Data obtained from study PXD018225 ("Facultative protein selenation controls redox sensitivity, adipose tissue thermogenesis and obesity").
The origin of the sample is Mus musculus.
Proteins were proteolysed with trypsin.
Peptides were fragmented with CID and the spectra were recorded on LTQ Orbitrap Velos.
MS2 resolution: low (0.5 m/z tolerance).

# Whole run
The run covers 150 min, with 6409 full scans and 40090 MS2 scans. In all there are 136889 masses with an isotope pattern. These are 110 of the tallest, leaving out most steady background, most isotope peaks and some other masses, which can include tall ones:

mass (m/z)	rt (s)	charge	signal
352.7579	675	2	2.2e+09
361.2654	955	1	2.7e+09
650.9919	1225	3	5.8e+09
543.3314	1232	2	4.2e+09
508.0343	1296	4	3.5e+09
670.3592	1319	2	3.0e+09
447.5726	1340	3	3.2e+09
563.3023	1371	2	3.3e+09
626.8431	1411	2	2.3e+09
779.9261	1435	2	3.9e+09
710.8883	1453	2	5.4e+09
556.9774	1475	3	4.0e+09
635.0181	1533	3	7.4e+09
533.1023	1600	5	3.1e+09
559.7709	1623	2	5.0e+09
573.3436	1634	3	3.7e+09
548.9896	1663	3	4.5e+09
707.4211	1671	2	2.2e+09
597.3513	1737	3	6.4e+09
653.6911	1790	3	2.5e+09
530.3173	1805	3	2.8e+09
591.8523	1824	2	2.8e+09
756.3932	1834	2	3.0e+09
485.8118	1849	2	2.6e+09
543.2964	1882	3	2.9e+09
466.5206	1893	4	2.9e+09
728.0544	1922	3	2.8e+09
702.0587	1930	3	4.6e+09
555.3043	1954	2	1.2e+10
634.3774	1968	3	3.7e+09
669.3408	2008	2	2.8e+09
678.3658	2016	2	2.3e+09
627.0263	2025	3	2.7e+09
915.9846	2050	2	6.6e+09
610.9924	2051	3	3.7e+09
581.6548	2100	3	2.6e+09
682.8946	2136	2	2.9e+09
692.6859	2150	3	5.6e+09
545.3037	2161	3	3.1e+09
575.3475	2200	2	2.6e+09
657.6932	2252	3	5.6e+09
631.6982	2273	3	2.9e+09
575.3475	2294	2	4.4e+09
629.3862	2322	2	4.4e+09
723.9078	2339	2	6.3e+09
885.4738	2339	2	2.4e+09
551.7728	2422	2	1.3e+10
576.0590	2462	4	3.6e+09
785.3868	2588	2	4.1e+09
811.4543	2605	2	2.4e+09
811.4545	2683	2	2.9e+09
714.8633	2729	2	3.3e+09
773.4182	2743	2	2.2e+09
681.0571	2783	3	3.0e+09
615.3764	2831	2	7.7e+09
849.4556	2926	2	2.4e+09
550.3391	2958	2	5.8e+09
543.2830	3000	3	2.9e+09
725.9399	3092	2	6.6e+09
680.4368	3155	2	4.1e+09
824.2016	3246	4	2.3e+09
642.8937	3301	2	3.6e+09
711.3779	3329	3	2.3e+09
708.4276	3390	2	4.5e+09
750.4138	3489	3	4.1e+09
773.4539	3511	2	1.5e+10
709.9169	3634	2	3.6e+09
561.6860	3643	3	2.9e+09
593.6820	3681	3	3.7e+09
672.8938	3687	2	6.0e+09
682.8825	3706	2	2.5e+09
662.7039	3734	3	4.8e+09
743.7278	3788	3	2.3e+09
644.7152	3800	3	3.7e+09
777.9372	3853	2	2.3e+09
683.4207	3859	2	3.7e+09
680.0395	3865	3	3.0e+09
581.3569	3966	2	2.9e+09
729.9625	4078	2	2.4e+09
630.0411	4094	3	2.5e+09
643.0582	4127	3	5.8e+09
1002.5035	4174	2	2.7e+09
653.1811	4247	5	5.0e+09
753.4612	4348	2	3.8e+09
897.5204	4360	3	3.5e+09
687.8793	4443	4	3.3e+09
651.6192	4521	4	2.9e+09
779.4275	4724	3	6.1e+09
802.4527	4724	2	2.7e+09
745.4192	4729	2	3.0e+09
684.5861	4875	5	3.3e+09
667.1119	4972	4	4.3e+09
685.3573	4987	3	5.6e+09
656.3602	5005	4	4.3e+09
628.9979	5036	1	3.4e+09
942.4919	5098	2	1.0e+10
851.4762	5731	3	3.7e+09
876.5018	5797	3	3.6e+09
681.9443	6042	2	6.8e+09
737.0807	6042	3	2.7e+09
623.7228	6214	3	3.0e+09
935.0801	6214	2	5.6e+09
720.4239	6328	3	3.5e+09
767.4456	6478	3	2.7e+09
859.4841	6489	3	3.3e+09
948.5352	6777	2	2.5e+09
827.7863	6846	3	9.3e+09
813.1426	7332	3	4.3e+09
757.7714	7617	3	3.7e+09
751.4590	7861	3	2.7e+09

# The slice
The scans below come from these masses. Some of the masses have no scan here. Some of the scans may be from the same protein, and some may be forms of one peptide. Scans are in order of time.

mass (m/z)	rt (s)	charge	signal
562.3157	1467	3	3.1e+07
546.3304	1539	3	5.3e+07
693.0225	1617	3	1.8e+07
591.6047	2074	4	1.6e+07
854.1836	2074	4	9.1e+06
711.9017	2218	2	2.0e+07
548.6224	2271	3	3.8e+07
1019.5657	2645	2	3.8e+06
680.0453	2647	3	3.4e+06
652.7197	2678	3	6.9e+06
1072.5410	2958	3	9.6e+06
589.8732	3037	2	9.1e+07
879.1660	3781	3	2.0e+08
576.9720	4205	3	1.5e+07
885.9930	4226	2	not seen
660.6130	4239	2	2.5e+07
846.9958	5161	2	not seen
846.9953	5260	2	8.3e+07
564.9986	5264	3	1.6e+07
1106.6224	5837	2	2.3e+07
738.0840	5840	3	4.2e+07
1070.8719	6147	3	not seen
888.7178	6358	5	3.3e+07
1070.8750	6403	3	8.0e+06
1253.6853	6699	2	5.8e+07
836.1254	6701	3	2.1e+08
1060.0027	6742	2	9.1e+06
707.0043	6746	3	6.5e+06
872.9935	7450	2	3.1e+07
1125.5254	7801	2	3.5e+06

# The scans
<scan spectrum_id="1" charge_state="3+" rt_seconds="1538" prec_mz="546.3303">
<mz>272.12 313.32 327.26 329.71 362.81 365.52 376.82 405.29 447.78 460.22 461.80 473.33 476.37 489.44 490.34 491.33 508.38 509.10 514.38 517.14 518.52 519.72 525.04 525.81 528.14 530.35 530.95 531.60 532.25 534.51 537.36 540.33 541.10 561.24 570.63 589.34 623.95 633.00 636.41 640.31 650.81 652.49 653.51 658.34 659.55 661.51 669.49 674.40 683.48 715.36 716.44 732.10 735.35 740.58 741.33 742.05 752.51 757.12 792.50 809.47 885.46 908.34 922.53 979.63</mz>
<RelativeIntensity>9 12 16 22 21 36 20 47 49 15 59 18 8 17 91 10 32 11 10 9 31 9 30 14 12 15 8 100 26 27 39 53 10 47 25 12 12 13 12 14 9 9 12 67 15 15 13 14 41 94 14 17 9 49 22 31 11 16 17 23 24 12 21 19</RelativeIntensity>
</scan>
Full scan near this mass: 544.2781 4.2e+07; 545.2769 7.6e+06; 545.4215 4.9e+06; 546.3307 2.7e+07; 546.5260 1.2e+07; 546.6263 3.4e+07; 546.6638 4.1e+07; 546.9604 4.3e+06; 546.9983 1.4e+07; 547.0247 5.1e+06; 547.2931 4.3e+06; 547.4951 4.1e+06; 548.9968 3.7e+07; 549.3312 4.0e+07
Ion assignments: 272.12 -> y2, 460.22 -> y4, 561.24 -> y5, 658.34 -> y6, 329.71 -> y6^2+, 715.36 -> y7, 885.46 -> y9, 653.51 -> b4, 327.26 -> b4^2+, 752.51 -> b5, 376.82 -> b5^2+, 809.47 -> b6, 405.29 -> b6^2+, 922.53 -> b7, 461.80 -> b7^2+, 979.63 -> b8, 490.34 -> b8^2+, 633.00 -> b11^2+, 683.48 -> b12^2+, 732.10 -> b13^2+, 640.31 -> y6-H2O, 636.41 -> b4-NH3, 792.50 -> b6-NH3, 674.40 -> b12-H2O^2+, 716.44 -> y7 13C
Proposed peptides:
1) [TMT6plex]-RGPLVGIGPTSTPR, 0.99
Source protein: Nuclear pore complex protein Nup133 (Nup133, Q8R0G9)

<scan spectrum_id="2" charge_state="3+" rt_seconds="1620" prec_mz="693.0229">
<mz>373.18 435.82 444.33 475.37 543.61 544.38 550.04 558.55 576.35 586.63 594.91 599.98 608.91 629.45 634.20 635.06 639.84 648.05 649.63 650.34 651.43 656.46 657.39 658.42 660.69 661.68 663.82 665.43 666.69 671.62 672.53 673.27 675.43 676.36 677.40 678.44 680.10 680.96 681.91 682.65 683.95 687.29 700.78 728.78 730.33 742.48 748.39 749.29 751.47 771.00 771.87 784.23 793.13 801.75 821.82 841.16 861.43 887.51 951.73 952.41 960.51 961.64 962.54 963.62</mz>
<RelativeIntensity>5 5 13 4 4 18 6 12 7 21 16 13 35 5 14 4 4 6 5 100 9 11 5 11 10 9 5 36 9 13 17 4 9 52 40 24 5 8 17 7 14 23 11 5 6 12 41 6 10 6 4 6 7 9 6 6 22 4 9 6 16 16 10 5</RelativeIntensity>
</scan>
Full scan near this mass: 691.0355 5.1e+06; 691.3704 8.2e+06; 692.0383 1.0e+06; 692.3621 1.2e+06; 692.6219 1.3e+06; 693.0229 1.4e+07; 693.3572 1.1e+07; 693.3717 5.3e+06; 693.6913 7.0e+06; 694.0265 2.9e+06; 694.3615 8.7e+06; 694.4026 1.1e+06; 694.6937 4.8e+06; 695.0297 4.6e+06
Ion assignments: 475.37 -> y3, 576.35 -> y4, 748.39 -> y6, 861.43 -> y7, 887.51 -> b6, 444.33 -> b6^2+, 558.55 -> b7^2+, 608.91 -> b8^2+, 665.43 -> b9^2+, 700.78 -> b10^2+, 751.47 -> b11^2+, 730.33 -> y6-H2O, 599.98 -> b8-H2O^2+, 656.46 -> b9-H2O^2+, 742.48 -> b11-H2O^2+, 687.29 -> parent-H2O^3+, 749.29 -> y6 13C
Proposed peptides:
1) [TMT6plex]-RTSAQNC[Nethylmaleimide]TLATTWNR, 0.99
Source protein: Large ribosomal subunit protein mL37 (Mrpl37, Q921S7)

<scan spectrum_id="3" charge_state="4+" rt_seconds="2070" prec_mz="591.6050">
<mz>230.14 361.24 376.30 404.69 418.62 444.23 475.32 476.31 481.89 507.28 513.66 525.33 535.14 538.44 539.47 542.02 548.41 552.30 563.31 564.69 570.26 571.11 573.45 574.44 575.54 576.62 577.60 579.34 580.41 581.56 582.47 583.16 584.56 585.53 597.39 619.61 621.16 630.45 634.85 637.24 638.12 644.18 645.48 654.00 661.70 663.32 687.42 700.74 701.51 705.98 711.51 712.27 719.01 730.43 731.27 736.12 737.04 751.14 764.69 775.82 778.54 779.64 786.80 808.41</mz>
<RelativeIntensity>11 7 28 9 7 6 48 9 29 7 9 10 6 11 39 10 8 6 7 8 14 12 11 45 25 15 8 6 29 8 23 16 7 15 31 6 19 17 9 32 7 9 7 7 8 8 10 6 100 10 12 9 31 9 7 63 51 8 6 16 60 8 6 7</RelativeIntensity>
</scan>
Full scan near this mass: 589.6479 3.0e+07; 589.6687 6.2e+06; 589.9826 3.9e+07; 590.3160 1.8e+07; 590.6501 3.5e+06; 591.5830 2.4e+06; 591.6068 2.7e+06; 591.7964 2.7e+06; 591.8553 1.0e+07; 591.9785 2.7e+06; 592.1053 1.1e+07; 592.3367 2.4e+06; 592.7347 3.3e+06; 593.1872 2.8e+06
Ion assignments: 376.30 -> y1, 475.32 -> y2, 574.44 -> y3, 711.51 -> y4, 808.41 -> y5, 481.89 -> y7^2+, 644.18 -> y10^2+, 539.47 -> b4^2+, 701.51 -> b7^2+, 778.54 -> b9^2+, 597.39 -> b11^3+, 476.31 -> y2 13C
Proposed peptides:
1) [TMT6plex]-C[Nethylmaleimide]VYK[TMT6plex]PVQPGPHVVK[TMT6plex], 0.99
Source protein: Filamin-B (Flnb, Q80X90)

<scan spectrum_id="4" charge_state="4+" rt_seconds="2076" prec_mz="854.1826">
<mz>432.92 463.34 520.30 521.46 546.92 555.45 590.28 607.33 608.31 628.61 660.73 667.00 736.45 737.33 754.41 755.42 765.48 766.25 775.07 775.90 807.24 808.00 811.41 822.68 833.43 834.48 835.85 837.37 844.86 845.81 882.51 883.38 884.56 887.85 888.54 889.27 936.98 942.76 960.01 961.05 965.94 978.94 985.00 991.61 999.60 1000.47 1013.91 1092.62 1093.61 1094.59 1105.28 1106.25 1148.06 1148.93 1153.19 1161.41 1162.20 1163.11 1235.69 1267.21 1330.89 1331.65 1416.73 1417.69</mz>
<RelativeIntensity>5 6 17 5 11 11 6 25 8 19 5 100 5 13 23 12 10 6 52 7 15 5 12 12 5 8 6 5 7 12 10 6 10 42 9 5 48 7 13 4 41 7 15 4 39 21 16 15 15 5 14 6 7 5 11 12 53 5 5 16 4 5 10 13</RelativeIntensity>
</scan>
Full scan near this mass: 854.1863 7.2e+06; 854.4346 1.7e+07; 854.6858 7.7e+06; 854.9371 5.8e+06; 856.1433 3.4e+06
Ion assignments: 463.34 -> y2, 520.30 -> y3, 607.33 -> y4, 754.41 -> y5, 882.51 -> y6, 1092.62 -> y8, 546.92 -> y8^2+, 1416.73 -> y11, 1153.19 -> y18^2+, 555.45 -> b9^2+, 884.56 -> b14^2+, 628.61 -> b15^3+, 999.60 -> b16^2+, 667.00 -> b16^3+, 1105.28 -> b18^2+, 1161.41 -> b19^2+, 775.07 -> b19^3+, 807.24 -> b20^3+, 1330.89 -> b22^2+, 887.85 -> b22^3+, 965.94 -> b24^3+, 736.45 -> y5-H2O, 737.33 -> y5-NH3 or b18^3+, 521.46 -> y3 13C, 608.31 -> y4 13C, 755.42 -> y5 13C, 883.38 -> y6 13C
Proposed peptides:
1) [TMT6plex]-GRSPAQPADREEEDDDPNLPIQFSGSK[TMT6plex], 0.99
Source protein: Ubiquinol-cytochrome c reductase complex assembly factor 4 (Uqcc4, Q6RUT7)

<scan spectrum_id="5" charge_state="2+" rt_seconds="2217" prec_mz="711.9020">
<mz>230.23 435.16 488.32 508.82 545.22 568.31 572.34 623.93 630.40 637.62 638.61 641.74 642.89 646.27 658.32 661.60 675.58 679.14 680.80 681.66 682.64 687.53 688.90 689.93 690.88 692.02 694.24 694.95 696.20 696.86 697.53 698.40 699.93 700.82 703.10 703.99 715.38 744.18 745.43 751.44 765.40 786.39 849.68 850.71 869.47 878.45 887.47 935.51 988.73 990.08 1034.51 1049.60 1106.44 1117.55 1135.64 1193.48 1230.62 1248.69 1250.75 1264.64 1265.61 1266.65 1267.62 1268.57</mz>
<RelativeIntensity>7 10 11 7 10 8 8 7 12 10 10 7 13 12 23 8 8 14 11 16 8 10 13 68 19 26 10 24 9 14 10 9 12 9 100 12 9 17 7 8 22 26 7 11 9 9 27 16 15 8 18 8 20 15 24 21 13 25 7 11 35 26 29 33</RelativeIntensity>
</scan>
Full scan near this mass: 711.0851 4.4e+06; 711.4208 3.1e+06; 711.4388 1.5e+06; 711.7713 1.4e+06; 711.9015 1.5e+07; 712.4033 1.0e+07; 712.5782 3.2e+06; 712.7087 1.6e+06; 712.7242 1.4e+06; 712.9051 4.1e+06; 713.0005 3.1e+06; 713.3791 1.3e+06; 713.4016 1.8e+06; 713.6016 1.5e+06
Ion assignments: 765.40 -> y7, 878.45 -> y8, 935.51 -> y9, 1049.60 -> y10, 1106.44 -> y11, 488.32 -> b3, 545.22 -> b4, 658.32 -> b5, 715.38 -> b6, 786.39 -> b7, 887.47 -> b8, 1034.51 -> b9, 1135.64 -> b10, 1248.69 -> b11, 869.47 -> b8-H2O, 1117.55 -> b10-H2O, 1230.62 -> b11-H2O, 630.40 -> a5, 703.10 -> parent-H2O^2+
Proposed peptides:
1) [TMT6plex]-SGNGLGATFTLR, 0.99
Source protein: Large ribosomal subunit protein bL19m (Mrpl19, Q9D338)

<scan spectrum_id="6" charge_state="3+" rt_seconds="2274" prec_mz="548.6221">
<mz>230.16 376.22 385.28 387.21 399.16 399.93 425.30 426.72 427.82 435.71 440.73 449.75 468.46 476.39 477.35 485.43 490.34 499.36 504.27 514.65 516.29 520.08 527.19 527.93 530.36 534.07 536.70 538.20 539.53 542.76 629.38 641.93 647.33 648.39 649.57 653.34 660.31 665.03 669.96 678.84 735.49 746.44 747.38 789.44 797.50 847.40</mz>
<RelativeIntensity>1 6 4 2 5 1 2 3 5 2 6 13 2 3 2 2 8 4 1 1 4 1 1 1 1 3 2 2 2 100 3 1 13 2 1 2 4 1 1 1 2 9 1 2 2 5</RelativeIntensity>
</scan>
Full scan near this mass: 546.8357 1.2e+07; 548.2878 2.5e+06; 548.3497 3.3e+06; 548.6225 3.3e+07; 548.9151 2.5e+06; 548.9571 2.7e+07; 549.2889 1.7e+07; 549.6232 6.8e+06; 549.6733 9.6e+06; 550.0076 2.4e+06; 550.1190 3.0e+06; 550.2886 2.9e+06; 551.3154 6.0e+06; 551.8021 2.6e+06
Ion assignments: 516.29 -> y4, 647.33 -> y5, 746.44 -> y6, 847.40 -> y7, 660.31 -> b3, 449.75 -> b5^2+, 440.73 -> b5-H2O^2+, 490.34 -> b6-H2O^2+, 542.76 -> parent-H2O^3+, 747.38 -> y6 13C
Proposed peptides:
1) [TMT6plex]-TTC[Nethylmaleimide]HTVMEVLR, 0.99
Source protein: Serine/threonine-protein kinase mTOR (Mtor, Q9JLN9)

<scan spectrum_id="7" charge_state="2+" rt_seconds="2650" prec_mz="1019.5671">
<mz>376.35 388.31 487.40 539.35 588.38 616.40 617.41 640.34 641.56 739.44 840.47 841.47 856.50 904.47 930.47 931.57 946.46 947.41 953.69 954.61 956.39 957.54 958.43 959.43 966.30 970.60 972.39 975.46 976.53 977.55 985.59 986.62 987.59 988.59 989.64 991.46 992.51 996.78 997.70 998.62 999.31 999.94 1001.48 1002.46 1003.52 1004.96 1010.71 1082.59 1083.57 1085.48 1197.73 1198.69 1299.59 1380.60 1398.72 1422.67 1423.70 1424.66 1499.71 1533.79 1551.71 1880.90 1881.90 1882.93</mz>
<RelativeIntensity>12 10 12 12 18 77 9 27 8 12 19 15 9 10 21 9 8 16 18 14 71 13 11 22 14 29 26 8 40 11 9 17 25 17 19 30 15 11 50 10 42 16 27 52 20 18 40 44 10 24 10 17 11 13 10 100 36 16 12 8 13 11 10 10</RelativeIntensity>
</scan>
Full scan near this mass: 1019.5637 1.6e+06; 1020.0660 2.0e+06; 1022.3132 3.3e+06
Ion assignments: 376.35 -> y1, 539.35 -> y2, 640.34 -> y3, 739.44 -> y4, 840.47 -> y5, 953.69 -> y6, 1082.59 -> y7, 1197.73 -> y8, 1422.67 -> y10, 1551.71 -> y11, 388.31 -> b2, 487.40 -> b3, 616.40 -> b4, 841.47 -> b6, 956.39 -> b7, 1085.48 -> b8, 1198.69 -> b9, 1299.59 -> b10, 1398.72 -> b11, 1499.71 -> b12, 1533.79 -> y11-H2O, 1380.60 -> b11-H2O, 588.38 -> a4, 1010.71 -> parent-H2O^2+, 617.41 -> b4 13C, 954.61 -> y6 13C, 957.54 -> b7 13C, 1083.57 -> y7 13C, 1423.70 -> y10 13C
Proposed peptides:
1) [TMT6plex]-GTVEPQDEITVTYK[TMT6plex], 0.99
Source protein: Calcium uniporter regulatory subunit MCUb, mitochondrial (Mcub, Q810S1)

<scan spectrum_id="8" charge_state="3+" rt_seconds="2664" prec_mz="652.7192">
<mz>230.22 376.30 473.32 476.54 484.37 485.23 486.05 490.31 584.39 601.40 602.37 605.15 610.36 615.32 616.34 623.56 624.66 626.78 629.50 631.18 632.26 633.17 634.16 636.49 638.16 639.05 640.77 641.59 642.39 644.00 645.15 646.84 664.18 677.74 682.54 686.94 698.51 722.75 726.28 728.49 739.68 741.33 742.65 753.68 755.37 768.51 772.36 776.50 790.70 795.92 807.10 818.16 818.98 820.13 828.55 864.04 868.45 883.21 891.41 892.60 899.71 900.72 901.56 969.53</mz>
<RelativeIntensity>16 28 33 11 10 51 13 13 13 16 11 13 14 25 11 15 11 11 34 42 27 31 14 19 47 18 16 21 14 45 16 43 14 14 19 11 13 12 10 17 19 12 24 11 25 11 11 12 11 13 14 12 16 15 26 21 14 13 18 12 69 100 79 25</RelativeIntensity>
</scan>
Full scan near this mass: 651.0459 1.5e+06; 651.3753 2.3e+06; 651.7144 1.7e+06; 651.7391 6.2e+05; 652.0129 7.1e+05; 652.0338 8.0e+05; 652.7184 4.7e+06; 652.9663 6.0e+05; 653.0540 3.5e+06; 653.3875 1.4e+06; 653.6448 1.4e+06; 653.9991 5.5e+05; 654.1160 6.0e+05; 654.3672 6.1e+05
Ion assignments: 376.30 -> y1, 473.32 -> y2, 601.40 -> y8^2+, 828.55 -> y11^2+, 755.37 -> b4, 868.45 -> b5, 969.53 -> b6, 485.23 -> b6^2+, 742.65 -> b10^2+, 646.84 -> parent-H2O^3+
Proposed peptides:
1) [TMT6plex]-AC[Nethylmaleimide]LILTTQREPK[TMT6plex], 0.99
Source protein: Serine/threonine-protein kinase mTOR (Mtor, Q9JLN9)

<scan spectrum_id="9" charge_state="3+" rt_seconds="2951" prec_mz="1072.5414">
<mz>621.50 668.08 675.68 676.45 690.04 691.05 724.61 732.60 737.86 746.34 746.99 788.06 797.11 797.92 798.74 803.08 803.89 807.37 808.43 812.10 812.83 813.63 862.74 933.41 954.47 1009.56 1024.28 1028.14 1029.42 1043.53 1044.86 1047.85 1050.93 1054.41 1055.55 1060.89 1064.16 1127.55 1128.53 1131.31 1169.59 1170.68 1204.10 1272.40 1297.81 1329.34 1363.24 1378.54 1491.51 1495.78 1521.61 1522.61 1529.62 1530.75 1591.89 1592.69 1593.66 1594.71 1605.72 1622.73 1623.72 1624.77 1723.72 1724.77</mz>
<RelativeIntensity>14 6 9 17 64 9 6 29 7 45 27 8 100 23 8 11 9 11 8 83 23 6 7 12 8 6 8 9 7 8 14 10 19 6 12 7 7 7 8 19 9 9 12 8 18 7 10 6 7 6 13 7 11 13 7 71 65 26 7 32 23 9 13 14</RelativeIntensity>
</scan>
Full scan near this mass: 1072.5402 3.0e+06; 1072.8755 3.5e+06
Ion assignments: 807.37 -> y6, 954.47 -> y7, 1169.59 -> y9, 1495.78 -> y12, 1592.69 -> y13, 797.11 -> y13^2+, 1723.72 -> y14, 1044.86 -> y18^2+, 1272.40 -> y22^2+, 933.41 -> b6, 1127.55 -> b8, 621.50 -> b10^2+, 1378.54 -> b11, 690.04 -> b11^2+, 746.34 -> b12^2+, 1622.73 -> b13, 812.10 -> b13^2+, 1131.31 -> b19^2+, 1297.81 -> b22^2+, 1363.24 -> b23^2+, 788.06 -> y13-H2O^2+, 1605.72 -> b13-NH3, 803.08 -> b13-H2O^2+, 1593.66 -> y13 13C, 1623.72 -> b13 13C, 1724.77 -> y14 13C
Proposed peptides:
1) [TMT6plex]-SNQLFNGHGGHIMPPTQSQFGEMGGK[TMT6plex] via the M+1 peak, 0.90

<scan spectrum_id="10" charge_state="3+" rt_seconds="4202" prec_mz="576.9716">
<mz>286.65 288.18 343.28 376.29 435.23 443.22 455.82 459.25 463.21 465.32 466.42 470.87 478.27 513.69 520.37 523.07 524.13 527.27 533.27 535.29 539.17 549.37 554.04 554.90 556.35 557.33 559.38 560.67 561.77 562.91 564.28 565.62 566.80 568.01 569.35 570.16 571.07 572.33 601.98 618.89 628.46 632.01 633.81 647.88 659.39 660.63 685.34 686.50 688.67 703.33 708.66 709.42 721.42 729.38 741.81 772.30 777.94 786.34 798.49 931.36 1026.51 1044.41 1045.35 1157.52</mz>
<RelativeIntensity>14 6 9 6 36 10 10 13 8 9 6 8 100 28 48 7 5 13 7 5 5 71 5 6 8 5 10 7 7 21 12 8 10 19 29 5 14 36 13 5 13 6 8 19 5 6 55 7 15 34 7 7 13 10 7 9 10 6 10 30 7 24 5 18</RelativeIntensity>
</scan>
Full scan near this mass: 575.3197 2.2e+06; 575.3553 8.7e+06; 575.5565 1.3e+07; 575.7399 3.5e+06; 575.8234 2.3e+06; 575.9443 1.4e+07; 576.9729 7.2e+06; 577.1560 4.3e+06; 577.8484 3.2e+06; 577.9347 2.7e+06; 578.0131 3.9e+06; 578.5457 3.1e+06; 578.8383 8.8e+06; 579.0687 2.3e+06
Ion assignments: 288.18 -> y2, 435.23 -> y3, 572.33 -> y4, 286.65 -> y4^2+, 685.34 -> y5, 343.28 -> y5^2+, 798.49 -> y6, 1026.51 -> y7, 459.25 -> b2, 703.33 -> b4, 931.36 -> b5, 1044.41 -> b6, 1157.52 -> b7, 647.88 -> b8^2+, 721.42 -> b9^2+, 777.94 -> b10^2+, 569.35 -> y8-H2O^2+, 556.35 -> b3-H2O, 513.69 -> y7^2+ or b6-H2O^2+, 571.07 -> parent-H2O^3+, 686.50 -> y5 13C, 1045.35 -> b6 13C
Proposed peptides:
1) [TMT6plex]-TQDEC[Nethylmaleimide]ILHFLR, 0.99
Source protein: SWI/SNF complex subunit SMARCC2 (Smarcc2, Q6PDG5) (or a close relative)

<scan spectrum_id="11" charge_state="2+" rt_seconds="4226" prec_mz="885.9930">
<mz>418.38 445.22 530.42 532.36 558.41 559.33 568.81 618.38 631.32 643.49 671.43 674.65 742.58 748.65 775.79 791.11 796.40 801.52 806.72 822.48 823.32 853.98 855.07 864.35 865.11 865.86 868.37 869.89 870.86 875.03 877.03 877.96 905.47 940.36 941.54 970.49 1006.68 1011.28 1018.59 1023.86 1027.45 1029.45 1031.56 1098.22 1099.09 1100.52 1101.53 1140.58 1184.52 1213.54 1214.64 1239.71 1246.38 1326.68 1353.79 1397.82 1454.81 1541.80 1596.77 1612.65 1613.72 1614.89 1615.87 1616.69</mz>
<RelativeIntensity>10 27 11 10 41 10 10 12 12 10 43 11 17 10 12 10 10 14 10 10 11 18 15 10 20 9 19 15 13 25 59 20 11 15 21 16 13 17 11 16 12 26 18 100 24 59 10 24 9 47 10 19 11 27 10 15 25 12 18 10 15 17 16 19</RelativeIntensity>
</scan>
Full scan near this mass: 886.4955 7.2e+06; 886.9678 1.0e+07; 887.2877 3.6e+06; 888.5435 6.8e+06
Ion assignments: 532.36 -> y5, 631.32 -> y6, 801.52 -> y8, 1029.45 -> y9, 1100.52 -> y10, 1213.54 -> y11, 1326.68 -> y12, 1397.82 -> y13, 1454.81 -> y14, 445.22 -> b3, 558.41 -> b4, 671.43 -> b5, 742.58 -> b6, 970.49 -> b7, 1027.45 -> b8, 1140.58 -> b9, 1239.71 -> b10, 1353.79 -> b11, 1596.77 -> b14, 530.42 -> a4, 643.49 -> a5, 877.03 -> parent-H2O^2+, 559.33 -> b4 13C, 1101.53 -> y10 13C, 1214.64 -> y11 13C
Proposed peptides:
1) [TMT6plex]-SGALLAC[Nethylmaleimide]GIVNSGVR, 0.99
Source protein: 26S proteasome non-ATPase regulatory subunit 2 (Psmd2, Q8VDM4)

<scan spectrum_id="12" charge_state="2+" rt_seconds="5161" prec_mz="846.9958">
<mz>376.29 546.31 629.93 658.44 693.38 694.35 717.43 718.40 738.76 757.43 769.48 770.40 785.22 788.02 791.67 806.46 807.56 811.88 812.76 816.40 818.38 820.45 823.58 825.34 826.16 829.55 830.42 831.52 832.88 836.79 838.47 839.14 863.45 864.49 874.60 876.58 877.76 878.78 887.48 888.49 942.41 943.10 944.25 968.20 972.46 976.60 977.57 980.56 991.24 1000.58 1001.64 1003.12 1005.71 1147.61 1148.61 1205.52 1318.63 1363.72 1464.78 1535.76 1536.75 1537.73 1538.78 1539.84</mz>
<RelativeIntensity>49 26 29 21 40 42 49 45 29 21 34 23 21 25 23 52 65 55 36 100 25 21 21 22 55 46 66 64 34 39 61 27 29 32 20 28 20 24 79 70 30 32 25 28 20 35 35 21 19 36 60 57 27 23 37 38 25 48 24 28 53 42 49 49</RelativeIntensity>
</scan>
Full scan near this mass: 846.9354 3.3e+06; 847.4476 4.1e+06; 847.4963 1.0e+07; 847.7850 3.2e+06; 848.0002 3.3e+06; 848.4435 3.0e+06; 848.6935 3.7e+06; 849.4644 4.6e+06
Ion assignments: 376.29 -> y1, 717.43 -> y3, 830.42 -> y4, 887.48 -> y5, 1000.58 -> y6, 1147.61 -> y7, 546.31 -> b3, 693.38 -> b4, 806.46 -> b5, 863.45 -> b6, 976.60 -> b7
Proposed peptides:
1) [TMT6plex]-TSQFLGIC[Nethylmaleimide]IK[TMT6plex], 0.99
Source protein: Large ribosomal subunit protein bL19m (Mrpl19, Q9D338)

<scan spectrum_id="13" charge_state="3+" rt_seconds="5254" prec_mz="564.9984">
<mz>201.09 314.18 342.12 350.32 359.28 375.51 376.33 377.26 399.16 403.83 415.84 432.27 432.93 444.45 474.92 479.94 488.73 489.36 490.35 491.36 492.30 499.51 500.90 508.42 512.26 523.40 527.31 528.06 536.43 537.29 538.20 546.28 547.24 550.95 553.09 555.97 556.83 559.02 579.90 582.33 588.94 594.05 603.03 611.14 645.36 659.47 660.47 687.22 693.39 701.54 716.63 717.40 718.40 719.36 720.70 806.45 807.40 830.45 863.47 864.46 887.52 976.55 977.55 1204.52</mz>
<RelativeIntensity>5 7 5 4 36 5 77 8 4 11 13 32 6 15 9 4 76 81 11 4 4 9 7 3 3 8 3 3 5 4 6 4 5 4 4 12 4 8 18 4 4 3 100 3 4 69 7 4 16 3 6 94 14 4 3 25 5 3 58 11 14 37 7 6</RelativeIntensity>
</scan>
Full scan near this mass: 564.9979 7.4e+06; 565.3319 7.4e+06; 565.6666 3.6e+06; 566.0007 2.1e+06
Same neutral mass as scan 12, at another charge, but 2 min later. The peaks in common include that scan's b4, b5, b6, b7, y1, y3, y4 and y5.
Ion assignments: 376.33 -> y1, 489.36 -> y2, 717.40 -> y3, 830.45 -> y4, 415.84 -> y4^2+, 887.52 -> y5, 444.45 -> y5^2+, 500.90 -> y6^2+, 546.28 -> b3, 693.39 -> b4, 806.45 -> b5, 403.83 -> b5^2+, 863.47 -> b6, 432.27 -> b6^2+, 976.55 -> b7, 488.73 -> b7^2+, 1204.52 -> b8, 603.03 -> b8^2+, 659.47 -> b9^2+, 359.28 -> y3^2+ or y1-NH3, 559.02 -> parent-H2O^3+, 377.26 -> y1 13C, 490.35 -> y2 13C, 718.40 -> y3 13C, 807.40 -> b5 13C, 864.46 -> b6 13C, 977.55 -> b7 13C
Proposed peptides:
1) [TMT6plex]-TSQFLGIC[Nethylmaleimide]IK[TMT6plex], 0.99
Source protein: Large ribosomal subunit protein bL19m (Mrpl19, Q9D338)

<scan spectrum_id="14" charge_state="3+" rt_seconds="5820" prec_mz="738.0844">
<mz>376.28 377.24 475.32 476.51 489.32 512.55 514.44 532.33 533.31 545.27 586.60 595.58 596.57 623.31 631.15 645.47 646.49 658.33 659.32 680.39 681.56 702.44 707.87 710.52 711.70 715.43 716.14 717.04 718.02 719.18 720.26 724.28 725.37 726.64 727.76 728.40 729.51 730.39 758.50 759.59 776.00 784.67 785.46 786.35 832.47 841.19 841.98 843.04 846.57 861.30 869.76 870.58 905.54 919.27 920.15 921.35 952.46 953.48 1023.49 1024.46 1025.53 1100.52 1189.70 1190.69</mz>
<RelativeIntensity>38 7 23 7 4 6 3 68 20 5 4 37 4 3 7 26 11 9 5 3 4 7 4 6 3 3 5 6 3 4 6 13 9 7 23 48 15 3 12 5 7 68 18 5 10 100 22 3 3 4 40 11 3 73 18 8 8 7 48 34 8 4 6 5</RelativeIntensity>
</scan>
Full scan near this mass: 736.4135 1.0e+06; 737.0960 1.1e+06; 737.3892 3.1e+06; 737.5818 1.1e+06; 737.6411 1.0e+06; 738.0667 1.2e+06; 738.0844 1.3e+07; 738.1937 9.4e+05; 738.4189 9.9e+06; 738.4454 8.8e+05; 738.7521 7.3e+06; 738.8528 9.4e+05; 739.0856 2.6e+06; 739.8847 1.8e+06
Ion assignments: 376.28 -> y1, 475.32 -> y2, 532.33 -> y3, 645.47 -> y4, 758.50 -> y5, 1189.70 -> y9, 595.58 -> y9^2+, 623.31 -> b3, 724.28 -> b4, 952.46 -> b6, 1023.49 -> b7, 727.76 -> b11^2+, 784.67 -> b12^2+, 841.19 -> b13^2+, 869.76 -> b14^2+, 919.27 -> b15^2+, 377.24 -> y1 13C, 476.51 -> y2 13C, 533.31 -> y3 13C, 759.59 -> y5 13C, 953.48 -> b6 13C, 1024.46 -> b7 13C, 1190.69 -> y9 13C
Proposed peptides:
1) [TMT6plex]-VMYTPMAPGNYLIGVK[TMT6plex], 0.99
Source protein: Filamin-B (Flnb, Q80X90)

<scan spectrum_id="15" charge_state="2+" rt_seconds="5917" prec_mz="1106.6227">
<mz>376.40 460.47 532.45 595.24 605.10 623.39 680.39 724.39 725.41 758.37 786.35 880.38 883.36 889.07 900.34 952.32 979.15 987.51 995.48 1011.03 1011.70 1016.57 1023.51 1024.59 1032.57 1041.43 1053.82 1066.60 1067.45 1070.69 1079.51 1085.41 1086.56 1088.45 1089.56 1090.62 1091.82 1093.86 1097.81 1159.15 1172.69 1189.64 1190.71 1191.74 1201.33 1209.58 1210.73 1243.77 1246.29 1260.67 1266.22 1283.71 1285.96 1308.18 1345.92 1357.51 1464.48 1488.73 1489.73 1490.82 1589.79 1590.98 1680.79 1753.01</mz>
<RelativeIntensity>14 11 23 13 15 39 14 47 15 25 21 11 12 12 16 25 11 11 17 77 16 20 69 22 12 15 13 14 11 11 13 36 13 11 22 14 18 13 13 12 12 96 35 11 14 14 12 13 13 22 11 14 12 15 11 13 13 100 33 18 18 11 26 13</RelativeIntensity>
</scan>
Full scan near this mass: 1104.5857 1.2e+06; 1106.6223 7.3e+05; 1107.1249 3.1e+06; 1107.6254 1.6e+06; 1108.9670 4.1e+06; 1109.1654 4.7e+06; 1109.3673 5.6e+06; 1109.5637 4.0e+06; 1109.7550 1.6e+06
The same neutral mass as scan 14, at another charge, but 2 min later. Shared peaks include that scan's b3, b4, b6, b7, y1, y3, y5 and y9.
Ion assignments: 376.40 -> y1, 532.45 -> y3, 758.37 -> y5, 1189.64 -> y9, 1260.67 -> y10, 1488.73 -> y12, 1589.79 -> y13, 1753.01 -> y14, 623.39 -> b3, 724.39 -> b4, 952.32 -> b6, 1023.51 -> b7, 1680.79 -> b13, 1172.69 -> y9-NH3, 605.10 -> b3-H2O, 995.48 -> a7, 595.24 -> a3 or y9^2+, 1097.81 -> parent-H2O^2+, 725.41 -> b4 13C, 1024.59 -> b7 13C, 1190.71 -> y9 13C, 1489.73 -> y12 13C, 1590.98 -> y13 13C
Proposed peptides:
1) [TMT6plex]-VMYTPMAPGNYLIGVK[TMT6plex], 0.99
Source protein: Filamin-B (Flnb, Q80X90)

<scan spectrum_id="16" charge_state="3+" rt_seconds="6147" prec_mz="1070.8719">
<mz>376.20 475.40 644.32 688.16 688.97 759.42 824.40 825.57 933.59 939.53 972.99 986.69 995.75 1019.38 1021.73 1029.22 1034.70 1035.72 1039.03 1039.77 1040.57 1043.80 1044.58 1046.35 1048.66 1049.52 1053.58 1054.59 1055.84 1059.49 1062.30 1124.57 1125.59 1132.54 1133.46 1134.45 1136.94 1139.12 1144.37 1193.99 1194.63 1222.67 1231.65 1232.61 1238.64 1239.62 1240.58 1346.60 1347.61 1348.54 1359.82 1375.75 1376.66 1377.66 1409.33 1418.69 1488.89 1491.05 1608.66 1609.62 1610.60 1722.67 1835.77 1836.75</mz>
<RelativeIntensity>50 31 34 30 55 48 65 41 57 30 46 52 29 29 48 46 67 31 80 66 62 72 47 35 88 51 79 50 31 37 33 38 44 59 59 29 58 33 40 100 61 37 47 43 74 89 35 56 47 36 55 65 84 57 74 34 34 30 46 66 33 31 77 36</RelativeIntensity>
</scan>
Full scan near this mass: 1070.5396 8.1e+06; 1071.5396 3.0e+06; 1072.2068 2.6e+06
Ion assignments: 376.20 -> y1, 475.40 -> y2, 824.40 -> y5, 939.53 -> y6, 1053.58 -> y7, 1124.57 -> y8, 1238.64 -> y9, 1375.75 -> y10, 688.16 -> y10^2+, 1488.89 -> y11, 1039.77 -> y16^2+, 644.32 -> b4, 759.42 -> b5, 1132.54 -> b8, 1231.65 -> b9, 1346.60 -> b10, 1608.66 -> b12, 986.69 -> b15^2+, 1043.80 -> b16^2+, 1193.99 -> b19^2+, 825.57 -> y5 13C, 1054.59 -> y7 13C, 1232.61 -> b9 13C, 1347.61 -> b10 13C
Proposed peptides:
1) [TMT6plex]-VLSDDEEDVDFDIIHNANDTFTVK[TMT6plex] via the M+1 peak, 0.60
2) [TMT6plex]-VLSDDEEDVDFDIIHN[Deamidated]ANDTFTVK[TMT6plex], 0.10
3) something else, 0.30
Source protein: Filamin-B (Flnb, Q80X90), if the peptide is right

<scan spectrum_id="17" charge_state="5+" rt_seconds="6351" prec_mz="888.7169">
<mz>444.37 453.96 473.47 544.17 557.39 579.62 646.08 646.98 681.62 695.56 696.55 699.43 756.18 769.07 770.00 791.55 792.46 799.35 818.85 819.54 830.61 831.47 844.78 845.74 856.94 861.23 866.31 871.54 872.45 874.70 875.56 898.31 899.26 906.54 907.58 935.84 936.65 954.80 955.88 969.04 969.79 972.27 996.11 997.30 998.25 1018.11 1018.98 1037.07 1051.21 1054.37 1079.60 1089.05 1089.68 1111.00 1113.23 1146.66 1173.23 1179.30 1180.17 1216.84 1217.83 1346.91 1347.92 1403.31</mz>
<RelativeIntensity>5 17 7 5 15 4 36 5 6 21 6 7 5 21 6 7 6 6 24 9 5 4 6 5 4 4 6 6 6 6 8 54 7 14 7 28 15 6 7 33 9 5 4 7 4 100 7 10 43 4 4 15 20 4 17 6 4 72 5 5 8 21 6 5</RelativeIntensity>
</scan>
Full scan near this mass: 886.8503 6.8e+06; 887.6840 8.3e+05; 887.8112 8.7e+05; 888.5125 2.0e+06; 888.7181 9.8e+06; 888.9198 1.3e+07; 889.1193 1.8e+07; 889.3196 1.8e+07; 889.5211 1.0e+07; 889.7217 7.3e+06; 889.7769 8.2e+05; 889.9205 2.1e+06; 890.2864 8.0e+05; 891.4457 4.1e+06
Ion assignments: 473.47 -> y2, 699.43 -> y4, 898.31 -> y17^3+, 935.84 -> y18^3+, 969.04 -> y19^3+, 1089.05 -> y22^3+, 444.37 -> b2, 557.39 -> b3, 791.55 -> b5, 906.54 -> b6, 453.96 -> b6^2+, 646.08 -> b10^2+, 695.56 -> b11^2+, 769.07 -> b12^2+, 818.85 -> b13^2+, 907.58 -> b6 13C
Proposed peptides:
1) [TMT6plex]-TILPHDPTADVFVIPAEEK[TMT6plex]PVEIQWVK[TMT6plex]PEPK[TMT6plex], 0.99
Source protein: Ribosome biogenesis protein BRX1 homolog (Brix1, Q9DCA5)

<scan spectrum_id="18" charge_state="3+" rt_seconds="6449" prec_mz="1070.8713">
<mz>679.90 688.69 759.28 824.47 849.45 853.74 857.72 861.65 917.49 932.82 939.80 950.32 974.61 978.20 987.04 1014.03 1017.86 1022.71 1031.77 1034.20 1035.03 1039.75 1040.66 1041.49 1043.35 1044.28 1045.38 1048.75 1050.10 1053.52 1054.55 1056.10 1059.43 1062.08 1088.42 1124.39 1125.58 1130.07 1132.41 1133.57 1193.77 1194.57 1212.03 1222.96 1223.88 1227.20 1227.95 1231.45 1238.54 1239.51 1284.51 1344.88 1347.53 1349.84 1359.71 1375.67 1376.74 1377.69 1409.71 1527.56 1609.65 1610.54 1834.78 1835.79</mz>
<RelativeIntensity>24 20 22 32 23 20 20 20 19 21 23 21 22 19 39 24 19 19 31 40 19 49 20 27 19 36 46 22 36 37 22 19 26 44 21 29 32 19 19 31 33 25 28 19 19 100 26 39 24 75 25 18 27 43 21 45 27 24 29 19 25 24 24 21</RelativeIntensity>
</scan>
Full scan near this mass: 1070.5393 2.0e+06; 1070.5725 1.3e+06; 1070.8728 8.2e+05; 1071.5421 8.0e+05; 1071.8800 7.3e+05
Ion assignments: 824.47 -> y5, 1125.58 -> y8, 1239.51 -> y9, 932.82 -> y14^2+, 1039.75 -> y16^2+, 1284.51 -> y20^2+, 759.28 -> b5, 1132.41 -> b8, 1231.45 -> b9, 861.65 -> b13^2+, 1834.78 -> b14, 1043.35 -> b16^2+, 1193.77 -> b19^2+, 1359.71 -> b22-H2O^2+ or y10-NH3, 1835.79 -> b14 13C
Proposed peptides:
1) [TMT6plex]-VLSDDEEDVDFDIIHNAN[Deamidated]DTFTVK[TMT6plex], 0.30
2) [TMT6plex]-VLSDDEEDVDFDIIHNANDTFTVK[TMT6plex] via the M+1 peak, 0.25
3) [TMT6plex]-VLSDDEEDVDFDIIHN[Deamidated]ANDTFTVK[TMT6plex], 0.10
4) something else, 0.35
Source protein: Filamin-B (Flnb, Q80X90), if the peptide is right

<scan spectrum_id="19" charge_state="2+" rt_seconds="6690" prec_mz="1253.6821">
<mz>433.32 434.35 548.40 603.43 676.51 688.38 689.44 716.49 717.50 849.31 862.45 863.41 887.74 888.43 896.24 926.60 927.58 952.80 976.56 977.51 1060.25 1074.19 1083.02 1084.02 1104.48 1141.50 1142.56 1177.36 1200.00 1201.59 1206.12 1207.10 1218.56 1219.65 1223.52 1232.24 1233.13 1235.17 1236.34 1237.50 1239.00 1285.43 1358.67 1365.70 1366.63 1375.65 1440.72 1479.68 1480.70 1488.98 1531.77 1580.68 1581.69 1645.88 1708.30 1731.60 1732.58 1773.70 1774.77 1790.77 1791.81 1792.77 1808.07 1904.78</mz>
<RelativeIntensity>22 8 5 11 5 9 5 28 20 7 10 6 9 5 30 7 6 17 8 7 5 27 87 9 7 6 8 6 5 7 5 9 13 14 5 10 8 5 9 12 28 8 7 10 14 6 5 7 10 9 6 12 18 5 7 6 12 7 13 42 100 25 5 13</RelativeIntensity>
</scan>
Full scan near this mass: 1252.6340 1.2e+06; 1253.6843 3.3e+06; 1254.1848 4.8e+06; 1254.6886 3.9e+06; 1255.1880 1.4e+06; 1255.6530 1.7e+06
Ion assignments: 433.32 -> y2, 548.40 -> y3, 676.51 -> y4, 862.45 -> y5, 976.56 -> y6, 1104.48 -> y7, 1218.56 -> y8, 1365.70 -> y9, 1479.68 -> y10, 1580.68 -> y11, 1790.77 -> y13, 896.24 -> y13^2+, 952.80 -> y14^2+, 1083.02 -> y16^2+, 603.43 -> b3, 716.49 -> b4, 926.60 -> b6, 1201.59 -> y8-NH3, 688.38 -> a4, 434.35 -> y2 13C, 863.41 -> y5 13C
Proposed peptides:
1) [TMT6plex]-IPYLPITNFNQNWQDGK[TMT6plex], 0.99
Source protein: Filamin-B (Flnb, Q80X90)

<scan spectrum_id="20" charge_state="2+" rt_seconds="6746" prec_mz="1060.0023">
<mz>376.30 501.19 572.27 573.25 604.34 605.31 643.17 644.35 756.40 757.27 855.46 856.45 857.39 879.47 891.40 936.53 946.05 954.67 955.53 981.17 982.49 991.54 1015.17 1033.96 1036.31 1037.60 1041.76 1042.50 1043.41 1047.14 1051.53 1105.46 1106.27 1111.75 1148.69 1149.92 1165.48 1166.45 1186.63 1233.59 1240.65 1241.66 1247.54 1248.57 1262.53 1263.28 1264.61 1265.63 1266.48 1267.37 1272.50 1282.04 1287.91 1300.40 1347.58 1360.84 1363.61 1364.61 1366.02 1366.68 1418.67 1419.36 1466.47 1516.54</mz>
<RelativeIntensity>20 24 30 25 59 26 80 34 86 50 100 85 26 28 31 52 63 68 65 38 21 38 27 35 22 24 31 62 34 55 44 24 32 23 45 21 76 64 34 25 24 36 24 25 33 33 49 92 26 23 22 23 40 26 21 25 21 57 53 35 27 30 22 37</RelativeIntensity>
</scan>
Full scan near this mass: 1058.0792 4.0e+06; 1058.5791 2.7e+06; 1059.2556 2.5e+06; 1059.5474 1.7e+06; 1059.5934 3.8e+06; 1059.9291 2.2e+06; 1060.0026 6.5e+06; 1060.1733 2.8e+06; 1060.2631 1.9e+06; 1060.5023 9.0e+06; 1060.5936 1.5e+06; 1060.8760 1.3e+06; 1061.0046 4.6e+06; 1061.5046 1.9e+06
Ion assignments: 376.30 -> y1, 604.34 -> y2, 879.47 -> y5, 936.53 -> y6, 1165.48 -> y8, 1264.61 -> y9, 1363.61 -> y10, 501.19 -> b4, 572.27 -> b5, 643.17 -> b6, 756.40 -> b7, 855.46 -> b8, 1240.65 -> b12, 1247.54 -> y9-NH3, 1366.68 -> b14-H2O, 605.31 -> y2 13C, 644.35 -> b6 13C, 757.27 -> b7 13C, 1166.45 -> y8 13C
Proposed peptides:
1) [Acetyl]-DDDIAALVVDNGSGMC[Nethylmaleimide]K[TMT6plex], 0.99
Source protein: Actin, cytoplasmic 1 (Actb, P60710)

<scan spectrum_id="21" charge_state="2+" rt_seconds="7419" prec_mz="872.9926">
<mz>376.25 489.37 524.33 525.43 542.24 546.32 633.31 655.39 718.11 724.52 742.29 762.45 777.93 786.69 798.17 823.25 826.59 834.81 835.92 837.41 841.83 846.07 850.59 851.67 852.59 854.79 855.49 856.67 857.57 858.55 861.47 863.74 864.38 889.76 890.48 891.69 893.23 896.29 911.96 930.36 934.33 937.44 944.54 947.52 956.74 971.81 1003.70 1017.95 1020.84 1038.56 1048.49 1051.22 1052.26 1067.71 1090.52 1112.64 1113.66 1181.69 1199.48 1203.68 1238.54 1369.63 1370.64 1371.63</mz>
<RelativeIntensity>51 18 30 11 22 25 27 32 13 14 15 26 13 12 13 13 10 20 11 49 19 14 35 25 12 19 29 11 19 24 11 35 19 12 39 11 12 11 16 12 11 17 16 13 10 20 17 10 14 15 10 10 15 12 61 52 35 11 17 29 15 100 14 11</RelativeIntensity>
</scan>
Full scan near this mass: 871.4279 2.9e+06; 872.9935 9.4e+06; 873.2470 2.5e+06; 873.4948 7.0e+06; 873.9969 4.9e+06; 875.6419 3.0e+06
Ion assignments: 376.25 -> y1, 489.37 -> y2, 546.32 -> y3, 633.31 -> y4, 762.45 -> y5, 890.48 -> y6, 1003.70 -> y7, 1090.52 -> y8, 1203.68 -> y9, 542.24 -> b4, 655.39 -> b5, 742.29 -> b6, 855.49 -> b7, 1112.64 -> b9, 1199.48 -> b10, 1369.63 -> b12, 837.41 -> b7-H2O, 1238.54 -> b11-H2O, 863.74 -> parent-H2O^2+, 856.67 -> b7 13C, 1113.66 -> b9 13C, 1370.64 -> b12 13C
Proposed peptides:
1) C[Nethylmaleimide]LTVLSLQESGLK[TMT6plex], 0.99
Source protein: Filamin-B (Flnb, Q80X90)

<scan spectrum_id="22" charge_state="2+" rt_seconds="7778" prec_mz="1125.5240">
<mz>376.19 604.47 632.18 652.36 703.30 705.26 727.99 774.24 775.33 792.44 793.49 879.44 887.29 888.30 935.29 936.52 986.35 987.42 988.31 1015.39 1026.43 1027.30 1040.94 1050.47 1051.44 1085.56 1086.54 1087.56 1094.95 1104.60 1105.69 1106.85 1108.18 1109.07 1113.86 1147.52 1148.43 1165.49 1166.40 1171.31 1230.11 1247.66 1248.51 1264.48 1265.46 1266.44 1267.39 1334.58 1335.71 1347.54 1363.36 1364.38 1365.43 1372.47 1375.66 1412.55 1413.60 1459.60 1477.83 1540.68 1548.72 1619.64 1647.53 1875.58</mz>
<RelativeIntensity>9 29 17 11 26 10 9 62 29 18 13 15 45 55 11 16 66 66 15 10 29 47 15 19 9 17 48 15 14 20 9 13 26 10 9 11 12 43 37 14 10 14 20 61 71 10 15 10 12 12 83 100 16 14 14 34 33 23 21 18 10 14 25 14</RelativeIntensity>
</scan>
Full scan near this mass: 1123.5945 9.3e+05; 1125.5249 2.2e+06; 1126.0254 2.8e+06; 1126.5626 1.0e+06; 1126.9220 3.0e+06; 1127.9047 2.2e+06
Compared with scan 20, the neutral mass is about 131.04 Da heavier. The peaks in common include that scan's y1, y5, y6, y8 and y9. Moved by the same mass: scan 20's b4 to 632.18 (b5 here), b5 to 703.30 (b6 here), b6 to 774.24 (b7 here), b7 to 887.29 (b8 here), b8 to 986.35 (b9 here).
Ion assignments: 376.19 -> y1, 792.44 -> y4, 879.44 -> y5, 936.52 -> y6, 1050.47 -> y7, 1165.49 -> y8, 1264.48 -> y9, 632.18 -> b5, 703.30 -> b6, 774.24 -> b7, 887.29 -> b8, 986.35 -> b9, 1085.56 -> b10, 1147.52 -> y8-H2O, 1148.43 -> y8-NH3, 1459.60 -> y11-NH3, 1051.44 -> y7 13C, 1166.40 -> y8 13C
Proposed peptides:
1) [Acetyl]-MDDDIAALVVDNGSGMC[Nethylmaleimide]K[TMT6plex], 0.99
Source protein: Actin, cytoplasmic 1 (Actb, P60710)

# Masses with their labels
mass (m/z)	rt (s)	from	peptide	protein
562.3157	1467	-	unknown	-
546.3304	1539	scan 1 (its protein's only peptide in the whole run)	[TMT6plex]-RGPLVGIGPTSTPR	Nup133 (rests on one peptide)
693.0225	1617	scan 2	[TMT6plex]-RTSAQNC[Nethylmaleimide]TLATTWNR	Mrpl37
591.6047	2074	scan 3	[TMT6plex]-C[Nethylmaleimide]VYK[TMT6plex]PVQPGPHVVK[TMT6plex]	Flnb
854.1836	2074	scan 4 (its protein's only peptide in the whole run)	[TMT6plex]-GRSPAQPADREEEDDDPNLPIQFSGSK[TMT6plex]	Uqcc4 (rests on one peptide)
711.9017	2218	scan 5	[TMT6plex]-SGNGLGATFTLR	Mrpl19
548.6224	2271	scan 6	[TMT6plex]-TTC[Nethylmaleimide]HTVMEVLR	Mtor
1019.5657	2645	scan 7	[TMT6plex]-GTVEPQDEITVTYK[TMT6plex]	Mcub
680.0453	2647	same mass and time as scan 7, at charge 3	[TMT6plex]-GTVEPQDEITVTYK[TMT6plex]	Mcub
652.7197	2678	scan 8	[TMT6plex]-AC[Nethylmaleimide]LILTTQREPK[TMT6plex]	Mtor
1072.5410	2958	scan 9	[TMT6plex]-SNQLFNGHGGHIMPPTQSQFGEMGGK[TMT6plex] via the M+1 peak	-
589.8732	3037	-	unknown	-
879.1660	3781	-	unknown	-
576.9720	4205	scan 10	[TMT6plex]-TQDEC[Nethylmaleimide]ILHFLR	Smarcc2 (or a close relative)
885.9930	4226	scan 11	[TMT6plex]-SGALLAC[Nethylmaleimide]GIVNSGVR	Psmd2
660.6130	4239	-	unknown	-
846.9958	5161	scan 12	[TMT6plex]-TSQFLGIC[Nethylmaleimide]IK[TMT6plex]	Mrpl19
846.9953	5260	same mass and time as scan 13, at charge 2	[TMT6plex]-TSQFLGIC[Nethylmaleimide]IK[TMT6plex]	Mrpl19
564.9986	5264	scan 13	[TMT6plex]-TSQFLGIC[Nethylmaleimide]IK[TMT6plex]	Mrpl19
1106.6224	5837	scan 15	[TMT6plex]-VMYTPMAPGNYLIGVK[TMT6plex]	Flnb
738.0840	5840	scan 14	[TMT6plex]-VMYTPMAPGNYLIGVK[TMT6plex]	Flnb
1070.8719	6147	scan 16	[TMT6plex]-VLSDDEEDVDFDIIHNANDTFTVK[TMT6plex] via the M+1 peak (uncertain)	Flnb, if the peptide is right
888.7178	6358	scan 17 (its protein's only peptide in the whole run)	[TMT6plex]-TILPHDPTADVFVIPAEEK[TMT6plex]PVEIQWVK[TMT6plex]PEPK[TMT6plex]	Brix1 (rests on one peptide)
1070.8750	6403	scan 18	[TMT6plex]-VLSDDEEDVDFDIIHNAN[Deamidated]DTFTVK[TMT6plex] (only a guess)	Flnb, if the peptide is right
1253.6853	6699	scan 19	[TMT6plex]-IPYLPITNFNQNWQDGK[TMT6plex]	Flnb
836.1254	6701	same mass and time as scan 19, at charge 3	[TMT6plex]-IPYLPITNFNQNWQDGK[TMT6plex]	Flnb
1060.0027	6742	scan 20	[Acetyl]-DDDIAALVVDNGSGMC[Nethylmaleimide]K[TMT6plex]	Actb
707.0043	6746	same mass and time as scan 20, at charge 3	[Acetyl]-DDDIAALVVDNGSGMC[Nethylmaleimide]K[TMT6plex]	Actb
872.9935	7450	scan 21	C[Nethylmaleimide]LTVLSLQESGLK[TMT6plex]	Flnb
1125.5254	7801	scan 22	[Acetyl]-MDDDIAALVVDNGSGMC[Nethylmaleimide]K[TMT6plex]	Actb

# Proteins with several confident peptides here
- Scans 3, 14, 15, 19 and 21: 4 peptides of Filamin-B (Flnb, Q80X90). These scans cover residues 153-169, 416-429, 2289-2301 and 2440-2455 of its 2602 residues. Scans 16 and 18 may belong here too.
- Scans 5, 12 and 13: 2 peptides of Large ribosomal subunit protein bL19m (Mrpl19, Q9D338). These scans cover residues 130-139 and 141-152 of its 292 residues.
- Scans 6 and 8: 2 peptides of Serine/threonine-protein kinase mTOR (Mtor, Q9JLN9). These scans cover residues 215-226 and 2398-2408 of its 2549 residues.
- Scans 20 and 22: 2 peptides of Actin, cytoplasmic 1 (Actb, P60710). These scans cover residues 1-18 of its 375 residues.